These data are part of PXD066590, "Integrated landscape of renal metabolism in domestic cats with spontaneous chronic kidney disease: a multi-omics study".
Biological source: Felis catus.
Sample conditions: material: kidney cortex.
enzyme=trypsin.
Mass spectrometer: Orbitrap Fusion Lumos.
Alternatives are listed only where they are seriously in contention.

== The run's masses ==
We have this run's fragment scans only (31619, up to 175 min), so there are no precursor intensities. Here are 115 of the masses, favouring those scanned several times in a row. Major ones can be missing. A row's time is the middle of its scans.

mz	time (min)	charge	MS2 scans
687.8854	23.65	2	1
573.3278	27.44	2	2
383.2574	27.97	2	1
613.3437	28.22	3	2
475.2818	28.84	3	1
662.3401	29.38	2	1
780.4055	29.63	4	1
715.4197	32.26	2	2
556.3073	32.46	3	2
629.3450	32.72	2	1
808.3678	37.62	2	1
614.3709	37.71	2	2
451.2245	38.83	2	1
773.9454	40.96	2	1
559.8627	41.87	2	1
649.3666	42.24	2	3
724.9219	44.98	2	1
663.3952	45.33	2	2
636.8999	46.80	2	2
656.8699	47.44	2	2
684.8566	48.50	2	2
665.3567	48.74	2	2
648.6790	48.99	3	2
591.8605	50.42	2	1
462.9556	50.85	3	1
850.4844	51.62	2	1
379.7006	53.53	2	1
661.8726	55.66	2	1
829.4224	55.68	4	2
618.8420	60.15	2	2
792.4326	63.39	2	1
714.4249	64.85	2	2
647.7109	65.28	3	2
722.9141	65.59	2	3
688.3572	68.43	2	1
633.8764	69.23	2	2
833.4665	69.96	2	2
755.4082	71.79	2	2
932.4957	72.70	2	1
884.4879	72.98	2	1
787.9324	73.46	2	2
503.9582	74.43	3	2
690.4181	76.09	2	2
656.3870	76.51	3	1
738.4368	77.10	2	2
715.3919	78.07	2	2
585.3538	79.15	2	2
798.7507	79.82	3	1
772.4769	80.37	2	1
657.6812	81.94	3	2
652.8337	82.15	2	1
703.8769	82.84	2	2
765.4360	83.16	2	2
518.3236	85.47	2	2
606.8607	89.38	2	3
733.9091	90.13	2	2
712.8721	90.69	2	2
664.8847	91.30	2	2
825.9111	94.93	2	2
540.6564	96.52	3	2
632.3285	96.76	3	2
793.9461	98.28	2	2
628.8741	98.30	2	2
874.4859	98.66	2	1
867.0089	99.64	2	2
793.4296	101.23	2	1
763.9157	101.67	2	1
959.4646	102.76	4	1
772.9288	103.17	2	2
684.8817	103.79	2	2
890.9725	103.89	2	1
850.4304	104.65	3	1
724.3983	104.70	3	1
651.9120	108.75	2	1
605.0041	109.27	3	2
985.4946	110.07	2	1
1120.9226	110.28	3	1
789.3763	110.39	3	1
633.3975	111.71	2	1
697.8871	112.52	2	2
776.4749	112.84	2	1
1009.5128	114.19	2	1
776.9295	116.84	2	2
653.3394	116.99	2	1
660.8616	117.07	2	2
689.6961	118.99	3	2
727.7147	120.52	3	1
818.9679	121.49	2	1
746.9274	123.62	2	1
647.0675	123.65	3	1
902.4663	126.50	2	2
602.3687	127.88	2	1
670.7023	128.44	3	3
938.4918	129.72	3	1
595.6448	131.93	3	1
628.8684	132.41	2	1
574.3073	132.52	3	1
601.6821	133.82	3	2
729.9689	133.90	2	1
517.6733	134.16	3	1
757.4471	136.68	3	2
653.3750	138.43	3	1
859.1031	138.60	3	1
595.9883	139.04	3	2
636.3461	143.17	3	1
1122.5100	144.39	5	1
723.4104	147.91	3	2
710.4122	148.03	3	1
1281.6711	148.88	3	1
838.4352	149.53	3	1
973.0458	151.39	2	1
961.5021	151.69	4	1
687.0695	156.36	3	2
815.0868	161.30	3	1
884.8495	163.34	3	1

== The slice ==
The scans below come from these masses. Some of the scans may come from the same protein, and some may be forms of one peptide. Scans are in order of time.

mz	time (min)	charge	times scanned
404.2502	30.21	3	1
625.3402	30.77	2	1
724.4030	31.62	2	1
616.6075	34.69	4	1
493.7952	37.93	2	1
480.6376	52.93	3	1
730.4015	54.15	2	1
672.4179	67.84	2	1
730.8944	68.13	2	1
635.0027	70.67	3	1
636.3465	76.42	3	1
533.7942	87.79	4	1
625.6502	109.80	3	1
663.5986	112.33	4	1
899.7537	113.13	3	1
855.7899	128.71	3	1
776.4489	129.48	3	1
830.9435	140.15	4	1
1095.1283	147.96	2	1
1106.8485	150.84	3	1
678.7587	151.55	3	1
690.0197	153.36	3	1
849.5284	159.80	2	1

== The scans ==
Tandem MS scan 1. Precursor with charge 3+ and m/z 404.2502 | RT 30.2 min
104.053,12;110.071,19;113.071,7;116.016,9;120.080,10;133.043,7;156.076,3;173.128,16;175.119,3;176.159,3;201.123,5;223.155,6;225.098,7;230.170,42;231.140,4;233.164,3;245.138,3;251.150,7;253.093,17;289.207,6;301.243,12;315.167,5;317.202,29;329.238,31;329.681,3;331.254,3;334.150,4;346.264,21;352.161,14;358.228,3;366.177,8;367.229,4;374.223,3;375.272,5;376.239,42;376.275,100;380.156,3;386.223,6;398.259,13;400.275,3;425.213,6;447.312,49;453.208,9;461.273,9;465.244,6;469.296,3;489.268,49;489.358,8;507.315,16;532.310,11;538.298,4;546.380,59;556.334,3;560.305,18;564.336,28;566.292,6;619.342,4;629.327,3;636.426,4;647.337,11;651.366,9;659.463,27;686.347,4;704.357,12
Candidate sequences:
1. VTVDHLVAK(+229.16): 99%
From: Matrilysin (MMP7, P55032)
Ions assigned: 376.28 y1+, 447.31 y2+, 546.38 y3+, 659.46 y4+, 556.33 y8++, 201.12 b2+, 173.13 a2+, 352.16 int(VDH), 366.18 int(DHL), 453.21 int(TVDH), 465.24 int(VDHL), 110.07 imm H, 230.17 tag ion

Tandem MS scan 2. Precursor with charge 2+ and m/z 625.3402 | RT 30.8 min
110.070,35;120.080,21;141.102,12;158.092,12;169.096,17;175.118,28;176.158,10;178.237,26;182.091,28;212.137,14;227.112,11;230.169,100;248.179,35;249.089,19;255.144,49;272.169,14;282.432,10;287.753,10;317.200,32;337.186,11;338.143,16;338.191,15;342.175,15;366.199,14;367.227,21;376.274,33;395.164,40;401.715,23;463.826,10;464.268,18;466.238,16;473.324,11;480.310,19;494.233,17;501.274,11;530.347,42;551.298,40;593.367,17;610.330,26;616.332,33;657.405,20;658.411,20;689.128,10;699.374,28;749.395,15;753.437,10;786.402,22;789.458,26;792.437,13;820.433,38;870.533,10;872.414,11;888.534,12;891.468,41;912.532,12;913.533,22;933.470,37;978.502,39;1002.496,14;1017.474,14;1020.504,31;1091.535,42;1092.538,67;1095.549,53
Candidate sequences:
1. (+229.16)-SFSPTAASPR: 99%
From: Pleckstrin homology and RhoGEF domain containing G3 (PLEKHG3, A0ABI8A828)
Ions assigned: 175.12 y1+, 272.17 y2+, 501.27 y5+, 699.37 y7+, 786.40 y8+, 933.47 y9+, 317.20 b1+, 464.27 b2+, 551.30 b3+, 749.40 b5+, 820.43 b6+, 891.47 b7+, 978.50 b8+, 158.09 y1-NH3+, 255.14 y2-NH3+, 342.18 y3-NH3+, 792.44 a6+, 616.33 precursor-H2O++, 120.08 imm F, 230.17 tag ion

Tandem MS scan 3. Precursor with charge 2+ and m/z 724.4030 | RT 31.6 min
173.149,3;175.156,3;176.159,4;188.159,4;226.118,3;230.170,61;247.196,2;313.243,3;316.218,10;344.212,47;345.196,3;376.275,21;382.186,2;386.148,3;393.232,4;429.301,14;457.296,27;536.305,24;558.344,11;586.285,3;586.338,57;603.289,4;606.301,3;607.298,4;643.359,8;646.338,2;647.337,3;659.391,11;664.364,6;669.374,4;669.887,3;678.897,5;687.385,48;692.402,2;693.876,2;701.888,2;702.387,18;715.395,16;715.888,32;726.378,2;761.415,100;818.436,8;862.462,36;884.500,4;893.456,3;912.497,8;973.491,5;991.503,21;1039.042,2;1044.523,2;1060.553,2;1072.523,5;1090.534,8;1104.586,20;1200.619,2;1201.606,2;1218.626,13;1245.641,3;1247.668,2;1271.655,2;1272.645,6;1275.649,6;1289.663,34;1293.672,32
Candidate sequences:
1. (+229.16)-NLETPQC(+57.02)K(+229.16): 99%
From: Adenylate kinase 2, mitochondrial (AK2, A0ABI8AP21)
Ions assigned: 376.28 y1+, 536.31 y2+, 664.36 y3+, 761.42 y4+, 862.46 y5+, 991.50 y6+, 1104.59 y7+, 344.21 b1+, 457.30 b2+, 586.34 b3+, 687.39 b4+, 912.50 b6+, 1072.52 b7+, 647.34 y3-NH3+, 973.49 y6-H2O+, 669.37 b4-H2O+, 316.22 a1+, 429.30 a2+, 558.34 a3+, 659.39 a4+, 884.50 a6+, 715.40 precursor-H2O++, 715.89 precursor-NH3++, 226.12 int(PQ), 386.15 int(PQC(+57.02)), 230.17 tag ion

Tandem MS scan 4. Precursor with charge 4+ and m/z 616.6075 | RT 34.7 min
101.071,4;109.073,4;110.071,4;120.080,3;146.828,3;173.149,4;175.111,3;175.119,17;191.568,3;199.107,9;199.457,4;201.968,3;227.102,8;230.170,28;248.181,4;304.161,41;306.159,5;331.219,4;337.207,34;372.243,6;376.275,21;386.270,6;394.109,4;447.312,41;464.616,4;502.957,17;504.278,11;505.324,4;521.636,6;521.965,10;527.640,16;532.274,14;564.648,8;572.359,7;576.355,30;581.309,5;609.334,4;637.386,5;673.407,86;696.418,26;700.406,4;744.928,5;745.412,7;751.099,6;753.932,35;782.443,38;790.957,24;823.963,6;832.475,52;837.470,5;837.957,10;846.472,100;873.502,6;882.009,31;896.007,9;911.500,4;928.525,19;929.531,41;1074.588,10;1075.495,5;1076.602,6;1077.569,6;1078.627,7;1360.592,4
Candidate sequences:
1. (+229.16)-RPLRPQVVTDDGQVPEAK(+229.16): 99%
From: Adipocyte plasma membrane-associated protein (APMAP, A0ABI7VY13)
Ions assigned: 376.28 y1+, 447.31 y2+, 576.36 y3+, 673.41 y4+, 337.21 y4++, 386.27 b1+, 696.42 b10++, 464.62 b10+++, 753.93 b11++, 502.96 b11+++, 782.44 b12++, 521.97 b12+++, 846.47 b13++, 564.65 b13+++, 896.01 b14++, 744.93 b11-H2O++, 745.41 b11-NH3++, 837.47 b13-H2O++, 837.96 b13-NH3++, 199.11 int(PE-CO), 227.10 int(PE), 101.07 imm Q, 230.17 tag ion

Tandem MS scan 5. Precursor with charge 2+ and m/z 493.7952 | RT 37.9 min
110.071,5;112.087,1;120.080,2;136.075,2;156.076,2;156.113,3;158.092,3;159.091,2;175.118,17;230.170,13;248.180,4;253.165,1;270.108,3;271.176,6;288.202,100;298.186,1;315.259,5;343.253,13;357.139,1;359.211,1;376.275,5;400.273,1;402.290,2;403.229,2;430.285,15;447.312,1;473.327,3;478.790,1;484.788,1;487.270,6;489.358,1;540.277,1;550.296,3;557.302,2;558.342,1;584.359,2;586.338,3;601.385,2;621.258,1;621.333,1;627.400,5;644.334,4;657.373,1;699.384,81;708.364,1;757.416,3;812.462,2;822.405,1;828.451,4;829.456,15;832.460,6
Candidate sequences:
1. (+229.16)-LSPGDIR: 95%
From: Matrilysin (MMP7, P55032)
Ions assigned: 175.12 y1+, 288.20 y2+, 403.23 y3+, 557.30 y5+, 644.33 y6+, 343.25 b1+, 430.29 b2+, 584.36 b4+, 699.38 b5+, 812.46 b6+, 158.09 y1-NH3+, 271.18 y2-NH3+, 540.28 y5-NH3+, 315.26 a1+, 402.29 a2+, 484.79 precursor-H2O++, 270.11 int(PGD), 357.14 int(SPGD), 112.09 imm R-NH3, 230.17 tag ion

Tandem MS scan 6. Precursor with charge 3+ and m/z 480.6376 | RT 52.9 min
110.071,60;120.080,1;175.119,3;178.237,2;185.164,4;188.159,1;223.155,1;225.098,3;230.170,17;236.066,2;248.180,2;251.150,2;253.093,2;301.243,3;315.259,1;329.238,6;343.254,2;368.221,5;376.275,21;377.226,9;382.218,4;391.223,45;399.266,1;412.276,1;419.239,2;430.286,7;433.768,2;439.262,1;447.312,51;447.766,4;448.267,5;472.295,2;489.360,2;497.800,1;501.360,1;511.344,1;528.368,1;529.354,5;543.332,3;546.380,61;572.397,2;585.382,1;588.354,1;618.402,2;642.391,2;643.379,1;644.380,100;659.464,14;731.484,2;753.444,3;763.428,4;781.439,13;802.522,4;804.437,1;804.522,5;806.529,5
Compared with scan 1, the neutral mass is about 229.16 Da heavier. Shared peaks include scan 1's y1+, y2+, y3+ and y4+. Moved by the same mass: scan 1's b2+ to 430.29.
Candidate sequences:
1. (+229.16)-VTVDHLVAK(+229.16): 99%
From: Matrilysin (MMP7, P55032)
Ions assigned: 376.28 y1+, 447.31 y2+, 546.38 y3+, 659.46 y4+, 329.24 b1+, 430.29 b2+, 529.35 b3+, 644.38 b4+, 781.44 b5+, 391.22 b5++, 447.77 b6++, 528.37 y3-H2O+, 412.28 b2-H2O+, 511.34 b3-H2O+, 763.43 b5-H2O+, 382.22 b5-H2O++, 301.24 a1+, 501.36 a3+, 753.44 a5+, 223.16 int(HL-CO), 225.10 int(DH-CO), 251.15 int(HL), 253.09 int(DH), 110.07 imm H, 230.17 tag ion, 448.27 b6++ 13C

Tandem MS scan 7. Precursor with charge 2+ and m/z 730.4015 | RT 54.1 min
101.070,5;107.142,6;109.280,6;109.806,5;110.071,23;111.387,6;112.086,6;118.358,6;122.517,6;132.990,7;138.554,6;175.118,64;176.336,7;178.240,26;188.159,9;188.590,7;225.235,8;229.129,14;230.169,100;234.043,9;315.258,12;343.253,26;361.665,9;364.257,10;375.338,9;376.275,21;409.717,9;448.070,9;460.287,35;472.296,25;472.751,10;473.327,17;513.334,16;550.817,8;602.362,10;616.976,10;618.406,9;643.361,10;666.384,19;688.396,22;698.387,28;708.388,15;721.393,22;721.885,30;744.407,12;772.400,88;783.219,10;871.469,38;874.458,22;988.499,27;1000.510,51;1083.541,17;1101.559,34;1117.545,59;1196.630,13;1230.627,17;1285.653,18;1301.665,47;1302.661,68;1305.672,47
Candidate sequences:
1. (+229.16)-LENGEVETIAR: 99%
From: Adipocyte plasma membrane-associated protein (APMAP, A0ABI7VY13)
Ions assigned: 175.12 y1+, 460.29 y4+, 688.40 y6+, 874.46 y8+, 988.50 y9+, 1117.55 y10+, 343.25 b1+, 472.30 b2+, 643.36 b4+, 772.40 b5+, 871.47 b6+, 1000.51 b7+, 1101.56 b8+, 229.13 y2-NH3+, 1083.54 b8-H2O+, 1196.63 b9-H2O+, 315.26 a1+, 744.41 a5+, 721.39 precursor-H2O++, 721.89 precursor-NH3++, 112.09 imm R-NH3, 230.17 tag ion

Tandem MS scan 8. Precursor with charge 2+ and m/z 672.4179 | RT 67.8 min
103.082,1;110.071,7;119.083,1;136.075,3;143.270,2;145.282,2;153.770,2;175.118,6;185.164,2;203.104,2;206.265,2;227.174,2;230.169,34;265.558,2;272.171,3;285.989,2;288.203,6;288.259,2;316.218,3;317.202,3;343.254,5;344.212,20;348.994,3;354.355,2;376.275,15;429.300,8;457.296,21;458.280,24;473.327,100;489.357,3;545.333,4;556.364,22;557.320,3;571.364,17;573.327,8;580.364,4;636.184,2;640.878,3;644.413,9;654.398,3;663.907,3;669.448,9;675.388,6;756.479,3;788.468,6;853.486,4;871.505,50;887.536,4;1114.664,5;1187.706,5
Candidate sequences:
1. (+229.16)-NIVLSDPK(+229.16): 99%
From: Enoyl-CoA hydratase domain-containing protein 3, mitochondrial (ECHDC3, A0ABI7XWY7)
Ions assigned: 376.28 y1+, 473.33 y2+, 675.39 y4+, 788.47 y5+, 887.54 y6+, 344.21 b1+, 457.30 b2+, 556.36 b3+, 669.45 b4+, 756.48 b5+, 871.51 b6+, 316.22 a1+, 429.30 a2+, 663.91 precursor-NH3++, 230.17 tag ion

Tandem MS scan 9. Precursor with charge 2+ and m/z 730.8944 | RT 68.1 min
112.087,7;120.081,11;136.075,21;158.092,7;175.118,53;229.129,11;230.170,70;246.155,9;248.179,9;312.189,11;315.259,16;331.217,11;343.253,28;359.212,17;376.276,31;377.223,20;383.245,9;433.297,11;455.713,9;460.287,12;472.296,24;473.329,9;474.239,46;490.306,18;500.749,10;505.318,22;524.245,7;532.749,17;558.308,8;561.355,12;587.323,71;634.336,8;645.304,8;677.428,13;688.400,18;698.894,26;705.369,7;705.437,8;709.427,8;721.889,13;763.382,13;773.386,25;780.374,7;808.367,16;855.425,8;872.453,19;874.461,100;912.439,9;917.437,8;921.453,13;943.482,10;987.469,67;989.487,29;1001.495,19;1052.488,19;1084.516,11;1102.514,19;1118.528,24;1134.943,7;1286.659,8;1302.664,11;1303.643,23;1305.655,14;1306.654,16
Relative to scan 7, this peptide measures about 0.99 Da heavier. The peaks in common include that scan's b1+, b2+, y1+, y4+, y6+ and y8+. Moved by the same mass: that scan's b5+ to 773.39, b6+ to 872.45, b7+ to 1001.50, y9+ to 989.49, y10+ to 1118.53.
Candidate sequences:
1. (+229.16)-LEN(+0.98)GEVETIAR: 99%
From: Adipocyte plasma membrane-associated protein (APMAP, A0ABI7VY13)
Ions assigned: 175.12 y1+, 246.16 y2+, 460.29 y4+, 688.40 y6+, 874.46 y8+, 989.49 y9+, 1118.53 y10+, 343.25 b1+, 472.30 b2+, 587.32 b3+, 773.39 b5+, 872.45 b6+, 1001.50 b7+, 1286.66 b10+, 158.09 y1-NH3+, 229.13 y2-NH3+, 855.43 b6-NH3+, 315.26 a1+, 721.89 precursor-H2O++, 112.09 imm R-NH3, 230.17 tag ion

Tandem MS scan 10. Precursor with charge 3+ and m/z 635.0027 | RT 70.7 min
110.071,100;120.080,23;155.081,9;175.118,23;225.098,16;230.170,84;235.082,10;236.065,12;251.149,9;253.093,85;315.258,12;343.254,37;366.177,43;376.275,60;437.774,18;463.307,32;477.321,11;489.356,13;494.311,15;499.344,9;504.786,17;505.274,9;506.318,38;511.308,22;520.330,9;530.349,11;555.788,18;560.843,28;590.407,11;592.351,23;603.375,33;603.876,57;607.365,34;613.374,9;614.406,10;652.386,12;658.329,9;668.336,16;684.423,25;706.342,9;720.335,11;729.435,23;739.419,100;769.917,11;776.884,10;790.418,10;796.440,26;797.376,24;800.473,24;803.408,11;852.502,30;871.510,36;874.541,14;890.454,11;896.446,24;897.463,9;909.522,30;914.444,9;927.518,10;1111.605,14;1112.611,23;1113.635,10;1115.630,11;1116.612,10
Candidate sequences:
1. DHLVTAYNHLFESK(+229.16): 99%
From: peptidylprolyl isomerase (FKBP3, A0ABI7WIB1)
Ions assigned: 376.28 y1+, 463.31 y2+, 592.35 y3+, 739.42 y4+, 852.50 y5+, 253.09 b2+, 366.18 b3+, 914.44 b8+, 235.08 b2-H2O+, 225.10 a2+, 110.07 imm H, 120.08 imm F, 230.17 tag ion

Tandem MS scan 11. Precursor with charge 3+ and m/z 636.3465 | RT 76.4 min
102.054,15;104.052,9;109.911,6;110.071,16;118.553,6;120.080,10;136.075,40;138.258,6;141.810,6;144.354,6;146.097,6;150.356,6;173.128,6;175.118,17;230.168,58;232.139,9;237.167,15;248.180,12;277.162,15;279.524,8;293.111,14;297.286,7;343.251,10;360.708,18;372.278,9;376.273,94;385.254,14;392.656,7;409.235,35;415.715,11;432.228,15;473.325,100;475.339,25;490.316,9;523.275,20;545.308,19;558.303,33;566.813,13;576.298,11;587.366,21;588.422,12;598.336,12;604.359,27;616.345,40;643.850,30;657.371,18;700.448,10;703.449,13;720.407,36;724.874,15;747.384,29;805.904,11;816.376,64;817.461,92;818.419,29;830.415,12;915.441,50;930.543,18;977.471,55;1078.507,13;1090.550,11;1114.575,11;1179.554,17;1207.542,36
Candidate sequences:
1. (+229.16)-SDIAMTELPPTHPIR: 99%
From: 14-3-3 domain-containing protein (YWHAE, A0ABI8AMK1)
Ions assigned: 175.12 y1+, 385.25 y3+, 720.41 y6+, 360.71 y6++, 817.46 y7+, 409.24 y7++, 930.54 y8+, 432.23 b2+, 545.31 b3+, 616.35 b4+, 747.38 b5+, 977.47 b7+, 1090.55 b8+, 598.34 b4-H2O+, 830.42 b6-H2O+, 102.05 imm E, 104.05 imm M, 110.07 imm H, 230.17 tag ion

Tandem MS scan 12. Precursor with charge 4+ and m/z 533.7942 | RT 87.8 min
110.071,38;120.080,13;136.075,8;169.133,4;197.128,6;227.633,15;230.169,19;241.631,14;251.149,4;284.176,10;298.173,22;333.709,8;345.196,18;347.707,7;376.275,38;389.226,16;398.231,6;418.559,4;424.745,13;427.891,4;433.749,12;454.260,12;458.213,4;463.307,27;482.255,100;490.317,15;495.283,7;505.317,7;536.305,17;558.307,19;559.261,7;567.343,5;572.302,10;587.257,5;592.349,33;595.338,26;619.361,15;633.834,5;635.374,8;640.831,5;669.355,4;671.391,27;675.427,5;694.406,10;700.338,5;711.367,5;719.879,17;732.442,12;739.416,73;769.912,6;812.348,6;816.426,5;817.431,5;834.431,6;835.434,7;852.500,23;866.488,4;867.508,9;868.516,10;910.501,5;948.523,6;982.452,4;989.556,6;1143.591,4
Relative to scan 10, this peptide measures about 229.16 Da heavier. Recurring here: scan 10's y1+, y2+, y3+, y4+ and y5+. Shifted by that mass: scan 10's b2+ to 482.26, b3+ to 595.34, b8+ to 1143.59.
Candidate sequences:
1. (+229.16)-DHLVTAYNHLFESK(+229.16): 99%
From: peptidylprolyl isomerase (FKBP3, A0ABI7WIB1)
Ions assigned: 376.28 y1+, 463.31 y2+, 592.35 y3+, 739.42 y4+, 852.50 y5+, 989.56 y6+, 495.28 y6++, 633.83 y8++, 669.36 y9++, 719.88 y10++, 345.20 b1+, 482.26 b2+, 241.63 b2++, 595.34 b3+, 298.17 b3++, 694.41 b4+, 347.71 b4++, 398.23 b5++, 866.49 b6+, 433.75 b6++, 1143.59 b8+, 572.30 b8++, 640.83 b9++, 835.43 b12++, 711.37 y10-NH3++, 389.23 b5-H2O++, 424.75 b6-H2O++, 454.26 a2+, 567.34 a3+, 251.15 int(HL), 110.07 imm H, 120.08 imm F, 136.08 imm Y, 230.17 tag ion

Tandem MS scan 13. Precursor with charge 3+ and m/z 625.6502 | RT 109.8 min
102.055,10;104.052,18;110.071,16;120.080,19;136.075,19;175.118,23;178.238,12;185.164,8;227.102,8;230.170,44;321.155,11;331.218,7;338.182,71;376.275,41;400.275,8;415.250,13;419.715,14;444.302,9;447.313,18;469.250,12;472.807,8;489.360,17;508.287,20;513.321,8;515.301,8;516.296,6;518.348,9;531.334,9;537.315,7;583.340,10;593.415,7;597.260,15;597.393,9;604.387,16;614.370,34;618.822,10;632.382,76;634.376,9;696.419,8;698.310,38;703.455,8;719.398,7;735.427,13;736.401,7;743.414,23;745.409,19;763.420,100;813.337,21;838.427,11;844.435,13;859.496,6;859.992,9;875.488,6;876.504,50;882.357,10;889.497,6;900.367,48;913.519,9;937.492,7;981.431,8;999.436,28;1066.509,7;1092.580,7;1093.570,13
Candidate sequences:
1. (+229.16)-TLSTMIVSDTSGDYR: 99%
From: Annexin (PPP3CB, A0ABI7ZKJ9)
Ions assigned: 175.12 y1+, 338.18 y2+, 597.26 y5+, 698.31 y6+, 813.34 y7+, 900.37 y8+, 999.44 y9+, 331.22 b1+, 444.30 b2+, 531.33 b3+, 632.38 b4+, 763.42 b5+, 876.50 b6+, 321.16 y2-NH3+, 882.36 y8-H2O+, 981.43 y9-H2O+, 513.32 b3-H2O+, 614.37 b4-H2O+, 745.41 b5-H2O+, 604.39 a4+, 735.43 a5+, 104.05 imm M, 136.08 imm Y, 230.17 tag ion

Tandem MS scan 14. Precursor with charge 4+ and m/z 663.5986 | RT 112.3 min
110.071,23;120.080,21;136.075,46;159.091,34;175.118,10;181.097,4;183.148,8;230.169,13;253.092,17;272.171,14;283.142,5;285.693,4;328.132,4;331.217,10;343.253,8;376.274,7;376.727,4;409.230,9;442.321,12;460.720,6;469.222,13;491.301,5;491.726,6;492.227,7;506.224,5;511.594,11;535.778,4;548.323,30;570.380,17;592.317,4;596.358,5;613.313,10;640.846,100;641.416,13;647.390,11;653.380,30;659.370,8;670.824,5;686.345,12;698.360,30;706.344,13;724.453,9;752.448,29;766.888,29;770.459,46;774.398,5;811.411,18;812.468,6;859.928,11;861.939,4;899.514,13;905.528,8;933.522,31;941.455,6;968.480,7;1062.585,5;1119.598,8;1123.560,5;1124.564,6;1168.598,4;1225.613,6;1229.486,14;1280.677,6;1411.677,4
Candidate sequences:
1. (+229.16)-LVQAEYWHDPIK(+229.16)EDMYR: 99%
From: Palmitoyl-protein thioesterase 1 (PPT1, A0ABI8AJ61)
Ions assigned: 175.12 y1+, 469.22 y3+, 535.78 y6++, 592.32 y7++, 1280.68 y8+, 640.85 y8++, 698.36 y9++, 766.89 y10++, 511.59 y10+++, 859.93 y11++, 941.46 y12++, 343.25 b1+, 442.32 b2+, 570.38 b3+, 641.42 b4+, 770.46 b5+, 933.52 b6+, 1119.60 b7+, 686.35 b9++, 752.45 b5-H2O+, 905.53 a6+, 253.09 int(HD), 812.47 int(PIK(+229.16)ED), 110.07 imm H, 136.08 imm Y, 159.09 imm W, 230.17 tag ion

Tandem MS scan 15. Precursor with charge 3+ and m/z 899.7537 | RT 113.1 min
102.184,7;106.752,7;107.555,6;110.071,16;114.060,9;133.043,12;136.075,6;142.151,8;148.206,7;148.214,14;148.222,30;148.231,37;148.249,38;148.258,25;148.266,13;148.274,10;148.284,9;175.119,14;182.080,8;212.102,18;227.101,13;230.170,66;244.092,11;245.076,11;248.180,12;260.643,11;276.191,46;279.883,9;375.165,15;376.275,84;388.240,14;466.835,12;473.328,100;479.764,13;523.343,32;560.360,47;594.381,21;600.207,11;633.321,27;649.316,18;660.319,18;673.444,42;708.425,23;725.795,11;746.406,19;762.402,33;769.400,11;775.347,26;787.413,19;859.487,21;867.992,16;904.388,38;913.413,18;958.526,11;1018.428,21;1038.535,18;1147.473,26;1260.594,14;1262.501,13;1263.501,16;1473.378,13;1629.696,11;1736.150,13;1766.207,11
Candidate sequences:
1. (+229.16)-WEDDENEDESSSASDVLSPK(+229.16): 99%
From: RAB11 family interacting protein 1 (RAB11FIP1, A0ABI7XWJ8)
Ions assigned: 376.28 y1+, 473.33 y2+, 560.36 y3+, 673.44 y4+, 660.32 b3+, 775.35 b4+, 904.39 b5+, 1018.43 b6+, 1147.47 b7+, 1262.50 b8+, 230.17 tag ion, 1263.50 b8+ 13C

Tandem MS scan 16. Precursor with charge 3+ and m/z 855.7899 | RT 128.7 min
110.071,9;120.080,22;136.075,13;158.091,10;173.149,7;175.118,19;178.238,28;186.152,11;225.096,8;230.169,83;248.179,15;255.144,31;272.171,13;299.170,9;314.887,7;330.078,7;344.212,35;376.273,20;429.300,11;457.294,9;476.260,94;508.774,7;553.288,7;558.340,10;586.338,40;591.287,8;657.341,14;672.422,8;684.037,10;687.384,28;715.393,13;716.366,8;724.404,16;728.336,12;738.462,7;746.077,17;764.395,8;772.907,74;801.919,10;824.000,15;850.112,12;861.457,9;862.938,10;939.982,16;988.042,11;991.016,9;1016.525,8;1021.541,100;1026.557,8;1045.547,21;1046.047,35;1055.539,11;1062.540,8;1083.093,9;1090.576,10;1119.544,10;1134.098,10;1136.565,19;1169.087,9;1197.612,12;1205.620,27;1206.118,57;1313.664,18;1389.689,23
Compared with scan 3, the neutral mass is about 1117.56 Da heavier. The peaks in common include that scan's b1+, b2+, b3+ and b4+.
Candidate sequences:
1. (+229.16)-NLETPQC(+57.02)K(+229.16)N(+0.98)GFLLDGFPR: 99%
From: Adenylate kinase 2, mitochondrial (AK2, A0ABI8AP21)
Ions assigned: 175.12 y1+, 272.17 y2+, 476.26 y4+, 591.29 y5+, 1021.54 y9+, 1136.57 y10+, 939.98 y14++, 344.21 b1+, 457.29 b2+, 586.34 b3+, 687.38 b4+, 715.39 b8++, 772.91 b9++, 988.04 b13++, 1045.55 b14++, 158.09 y1-NH3+, 255.14 y2-NH3+, 1119.54 y10-NH3+, 764.40 b9-NH3++, 429.30 a2+, 558.34 a3+, 850.11 precursor-NH3+++, 120.08 imm F, 230.17 tag ion, 1046.05 b14++ 13C

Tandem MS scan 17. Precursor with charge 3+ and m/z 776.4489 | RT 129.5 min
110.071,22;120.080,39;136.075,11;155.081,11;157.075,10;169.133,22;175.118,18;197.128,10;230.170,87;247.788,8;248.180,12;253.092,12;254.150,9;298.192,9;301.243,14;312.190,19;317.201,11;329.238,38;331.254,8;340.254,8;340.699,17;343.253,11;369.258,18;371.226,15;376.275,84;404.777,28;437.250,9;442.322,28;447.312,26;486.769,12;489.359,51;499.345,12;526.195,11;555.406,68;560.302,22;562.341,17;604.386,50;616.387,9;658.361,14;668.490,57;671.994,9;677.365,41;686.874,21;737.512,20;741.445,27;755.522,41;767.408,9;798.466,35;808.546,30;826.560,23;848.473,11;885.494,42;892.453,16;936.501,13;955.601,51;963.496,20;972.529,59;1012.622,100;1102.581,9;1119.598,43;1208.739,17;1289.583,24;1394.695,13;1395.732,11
Candidate sequences:
1. (+229.16)-VIIISAEGPVFSSGHDLK(+229.16): 99%
From: Enoyl-CoA hydratase domain-containing protein 3, mitochondrial (ECHDC3, A0ABI7XWY7)
Ions assigned: 376.28 y1+, 489.36 y2+, 604.39 y3+, 741.45 y4+, 371.23 y4++, 798.47 y5+, 885.49 y6+, 972.53 y7+, 486.77 y7++, 1119.60 y8+, 560.30 y8++, 658.36 y10++, 686.87 y11++, 329.24 b1+, 442.32 b2+, 555.41 b3+, 668.49 b4+, 755.52 b5+, 826.56 b6+, 955.60 b7+, 1012.62 b8+, 1208.74 b10+, 1102.58 y8-NH3+, 737.51 b5-H2O+, 808.55 b6-H2O+, 301.24 a1+, 155.08 int(GP), 169.13 int(PV-CO), 197.13 int(PV), 253.09 int(HD), 254.15 int(GPV), 110.07 imm H, 120.08 imm F, 230.17 tag ion

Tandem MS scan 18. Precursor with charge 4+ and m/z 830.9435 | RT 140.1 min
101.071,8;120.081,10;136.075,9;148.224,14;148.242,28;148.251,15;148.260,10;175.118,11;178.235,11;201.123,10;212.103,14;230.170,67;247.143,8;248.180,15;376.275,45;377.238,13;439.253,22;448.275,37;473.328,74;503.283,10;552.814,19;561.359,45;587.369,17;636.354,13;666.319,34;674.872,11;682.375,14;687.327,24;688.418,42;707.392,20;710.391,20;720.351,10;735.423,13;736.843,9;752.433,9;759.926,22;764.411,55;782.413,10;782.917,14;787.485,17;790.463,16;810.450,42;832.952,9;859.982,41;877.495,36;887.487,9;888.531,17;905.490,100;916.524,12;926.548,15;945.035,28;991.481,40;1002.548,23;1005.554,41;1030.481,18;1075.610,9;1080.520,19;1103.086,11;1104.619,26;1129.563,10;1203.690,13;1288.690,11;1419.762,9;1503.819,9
Candidate sequences:
1. (+229.16)-FAIQTDPNSNDGLVTVAK(+229.16)PIDFETNR: 99%
From: Cadherin-2 (CDH2, A0ABI7WKM7)
Ions assigned: 175.12 y1+, 666.32 y5+, 991.48 y8+, 674.87 y9++, 710.39 y10++, 759.93 y11++, 810.45 y12++, 859.98 y13++, 916.52 y14++, 945.04 y15++, 1103.09 y18++, 377.24 b1+, 448.28 b2+, 561.36 b3+, 790.46 b5+, 905.49 b6+, 1002.55 b7+, 887.49 b6-H2O+, 877.50 a6+, 101.07 imm Q, 120.08 imm F, 230.17 tag ion

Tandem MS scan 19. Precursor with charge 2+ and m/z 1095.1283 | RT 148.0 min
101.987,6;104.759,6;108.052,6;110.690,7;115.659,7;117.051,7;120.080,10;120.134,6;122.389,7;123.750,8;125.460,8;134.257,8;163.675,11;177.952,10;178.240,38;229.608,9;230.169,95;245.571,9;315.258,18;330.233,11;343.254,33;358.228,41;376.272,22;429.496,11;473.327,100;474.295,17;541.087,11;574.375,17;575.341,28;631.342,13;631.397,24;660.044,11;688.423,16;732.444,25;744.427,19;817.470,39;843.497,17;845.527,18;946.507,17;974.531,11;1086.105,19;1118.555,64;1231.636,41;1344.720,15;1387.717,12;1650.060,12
Candidate sequences:
1. (+229.16)-IMTLEEGDIILTGTPK(+229.16): 99%
From: Oxaloacetate tautomerase FAHD1, mitochondrial (FAHD1, A0ABI7WB50)
Ions assigned: 376.27 y1+, 473.33 y2+, 574.38 y3+, 631.40 y4+, 732.44 y5+, 845.53 y6+, 343.25 b1+, 474.30 b2+, 575.34 b3+, 688.42 b4+, 817.47 b5+, 946.51 b6+, 1118.56 b8+, 1231.64 b9+, 1344.72 b10+, 315.26 a1+, 230.17 tag ion

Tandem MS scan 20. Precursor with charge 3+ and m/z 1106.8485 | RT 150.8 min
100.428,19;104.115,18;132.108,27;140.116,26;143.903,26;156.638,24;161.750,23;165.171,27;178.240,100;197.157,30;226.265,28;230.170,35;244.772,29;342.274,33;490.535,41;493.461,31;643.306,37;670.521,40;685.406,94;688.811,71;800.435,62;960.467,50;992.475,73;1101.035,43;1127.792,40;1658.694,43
Candidate sequences:
1. (+229.16)-QVEVDC(+57.02)QQC(+57.02)MLEILDTAGTEQFTAM(+15.99)R: 40%
2. (+229.16)-QVEVDC(+57.02)QQC(+57.02)M(+15.99)LEILDTAGTEQFTAMR: 20%
From: a variant or close relative of small monomeric GTPase (RAP1B, A0ABI7WVY0), if the peptide is right
Ions assigned (top candidate): 685.41 b4+, 800.44 b5+, 960.47 b6+, 992.48 y9-CH4SO+, 230.17 tag ion

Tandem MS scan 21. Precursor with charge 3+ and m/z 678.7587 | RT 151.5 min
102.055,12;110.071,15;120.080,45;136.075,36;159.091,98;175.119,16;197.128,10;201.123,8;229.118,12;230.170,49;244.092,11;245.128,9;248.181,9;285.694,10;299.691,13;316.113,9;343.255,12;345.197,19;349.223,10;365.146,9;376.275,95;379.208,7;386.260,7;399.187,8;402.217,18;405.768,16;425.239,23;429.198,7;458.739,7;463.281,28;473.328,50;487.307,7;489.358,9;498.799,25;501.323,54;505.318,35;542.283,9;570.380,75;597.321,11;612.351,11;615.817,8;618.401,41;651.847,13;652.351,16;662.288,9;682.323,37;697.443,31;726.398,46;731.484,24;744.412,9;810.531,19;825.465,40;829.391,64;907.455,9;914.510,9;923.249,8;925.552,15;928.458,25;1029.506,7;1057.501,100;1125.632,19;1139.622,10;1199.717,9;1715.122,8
Candidate sequences:
1. (+229.16)-TAVPVLDAELLIPPK(+229.16): 99%
From: Elongator complex protein 1 (ELP1, A0ABI7WIS0)
Ions assigned: 376.28 y1+, 473.33 y2+, 570.38 y3+, 285.69 y3++, 501.32 b3+, 697.44 b5+, 810.53 b6+, 925.55 b7+, 1125.63 b9+, 316.11 int(DAE), 425.24 int(PVLD), 429.20 int(LDAE), 102.06 imm E, 230.17 tag ion

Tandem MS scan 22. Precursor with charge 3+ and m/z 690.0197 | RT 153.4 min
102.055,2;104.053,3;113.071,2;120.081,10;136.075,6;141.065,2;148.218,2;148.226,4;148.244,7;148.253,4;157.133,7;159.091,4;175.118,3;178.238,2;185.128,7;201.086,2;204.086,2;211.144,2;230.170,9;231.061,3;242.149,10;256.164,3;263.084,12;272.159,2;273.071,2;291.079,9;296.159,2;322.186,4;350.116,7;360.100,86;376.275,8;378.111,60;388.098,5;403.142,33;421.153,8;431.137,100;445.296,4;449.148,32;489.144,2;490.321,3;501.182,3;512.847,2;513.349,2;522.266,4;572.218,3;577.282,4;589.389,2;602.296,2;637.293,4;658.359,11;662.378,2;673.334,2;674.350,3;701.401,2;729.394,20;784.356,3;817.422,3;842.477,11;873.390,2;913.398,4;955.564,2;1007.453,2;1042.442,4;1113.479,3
Candidate sequences:
1. (+229.16)-ELGEAILAEEFDAEFR: 90%
From: Selenoprotein O (SELENOO, A0ABI7ZX50)
Ions assigned: 175.12 y1+, 322.19 y2+, 522.27 y4+, 637.29 y5+, 784.36 y6+, 913.40 y7+, 1042.44 y8+, 1113.48 y9+, 658.36 b4+, 729.39 b5+, 842.48 b6+, 955.56 b7+, 701.40 a5+, 102.06 imm E, 120.08 imm F, 230.17 tag ion

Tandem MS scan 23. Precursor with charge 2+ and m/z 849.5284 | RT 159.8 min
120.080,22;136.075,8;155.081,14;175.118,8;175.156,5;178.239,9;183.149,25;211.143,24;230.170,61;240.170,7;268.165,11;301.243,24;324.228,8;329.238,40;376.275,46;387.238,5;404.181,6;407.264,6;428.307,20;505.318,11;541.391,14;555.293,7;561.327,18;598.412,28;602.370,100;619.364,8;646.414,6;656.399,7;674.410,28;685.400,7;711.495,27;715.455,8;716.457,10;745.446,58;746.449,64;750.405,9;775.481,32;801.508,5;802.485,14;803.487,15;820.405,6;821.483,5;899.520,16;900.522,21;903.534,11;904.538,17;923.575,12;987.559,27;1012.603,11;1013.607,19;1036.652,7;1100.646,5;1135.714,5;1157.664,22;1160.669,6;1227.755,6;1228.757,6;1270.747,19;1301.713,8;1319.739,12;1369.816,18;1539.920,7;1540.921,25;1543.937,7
Candidate sequences:
1. (+229.16)-VVLGIPDIVIGFAR: 99%
From: Matrilysin (MMP7, P55032)
Ions assigned: 175.12 y1+, 775.48 y7+, 987.56 y9+, 1100.65 y10+, 1157.66 y11+, 1270.75 y12+, 1369.82 y13+, 329.24 b1+, 428.31 b2+, 541.39 b3+, 598.41 b4+, 711.50 b5+, 923.58 b7+, 1036.65 b8+, 301.24 a1+, 268.17 int(GIP), 120.08 imm F, 230.17 tag ion
Apparently also in the isolation window: (+229.16)-VMTIAPGLFGTPLLTSLPEK(+229.16) [z=3] - 376.28 y1+, 505.32 y2+, 561.33 b3+, 602.37 y3+, 674.41 b4+, 715.46 y4+, 745.45 b5+, 802.49 y5+, 899.52 b7+, 903.53 y6+, 1012.60 b8+

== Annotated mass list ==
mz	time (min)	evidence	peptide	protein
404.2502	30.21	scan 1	VTVDHLVAK(+229.16)	MMP7
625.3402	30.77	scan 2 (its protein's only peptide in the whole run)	(+229.16)-SFSPTAASPR	PLEKHG3 (rests on one peptide)
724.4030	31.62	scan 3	(+229.16)-NLETPQC(+57.02)K(+229.16)	AK2
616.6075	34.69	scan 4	(+229.16)-RPLRPQVVTDDGQVPEAK(+229.16)	APMAP
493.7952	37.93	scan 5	(+229.16)-LSPGDIR	MMP7
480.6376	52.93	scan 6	(+229.16)-VTVDHLVAK(+229.16)	MMP7
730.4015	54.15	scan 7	(+229.16)-LENGEVETIAR	APMAP
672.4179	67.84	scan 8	(+229.16)-NIVLSDPK(+229.16)	ECHDC3
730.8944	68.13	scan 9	(+229.16)-LEN(+0.98)GEVETIAR	APMAP
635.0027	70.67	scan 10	DHLVTAYNHLFESK(+229.16)	FKBP3
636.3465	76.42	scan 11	(+229.16)-SDIAMTELPPTHPIR	YWHAE
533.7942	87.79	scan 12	(+229.16)-DHLVTAYNHLFESK(+229.16)	FKBP3
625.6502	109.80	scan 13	(+229.16)-TLSTMIVSDTSGDYR	PPP3CB
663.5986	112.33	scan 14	(+229.16)-LVQAEYWHDPIK(+229.16)EDMYR	PPT1
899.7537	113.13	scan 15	(+229.16)-WEDDENEDESSSASDVLSPK(+229.16)	RAB11FIP1
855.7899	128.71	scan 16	(+229.16)-NLETPQC(+57.02)K(+229.16)N(+0.98)GFLLDGFPR	AK2
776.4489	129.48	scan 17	(+229.16)-VIIISAEGPVFSSGHDLK(+229.16)	ECHDC3
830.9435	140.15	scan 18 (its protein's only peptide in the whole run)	(+229.16)-FAIQTDPNSNDGLVTVAK(+229.16)PIDFETNR	CDH2 (rests on one peptide)
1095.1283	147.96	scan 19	(+229.16)-IMTLEEGDIILTGTPK(+229.16)	FAHD1
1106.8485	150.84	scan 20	(+229.16)-QVEVDC(+57.02)QQC(+57.02)MLEILDTAGTEQFTAM(+15.99)R (only a guess)	a variant or close relative of RAP1B, if the peptide is right
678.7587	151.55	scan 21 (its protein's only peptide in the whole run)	(+229.16)-TAVPVLDAELLIPPK(+229.16)	ELP1 (rests on one peptide)
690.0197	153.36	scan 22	(+229.16)-ELGEAILAEEFDAEFR	SELENOO
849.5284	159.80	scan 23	(+229.16)-VVLGIPDIVIGFAR	MMP7

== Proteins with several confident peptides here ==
- Scans 1, 5, 6 and 23: 3 peptides of Matrilysin (MMP7, P55032). These scans cover residues 118-126, 142-155 and 241-247 of its 262 residues.
- Scans 3 and 16: 2 peptides of Adenylate kinase 2, mitochondrial (AK2, A0ABI8AP21). These scans cover residues 88-105 of its 302 residues.
- Scans 4, 7 and 9: 2 peptides of Adipocyte plasma membrane-associated protein (APMAP, A0ABI7VY13). These scans cover residues 83-100 and 195-205 of its 487 residues.
- Scans 8 and 17: 2 peptides of Enoyl-CoA hydratase domain-containing protein 3, mitochondrial (ECHDC3, A0ABI7XWY7). These scans cover residues 49-56 and 84-101 of its 342 residues.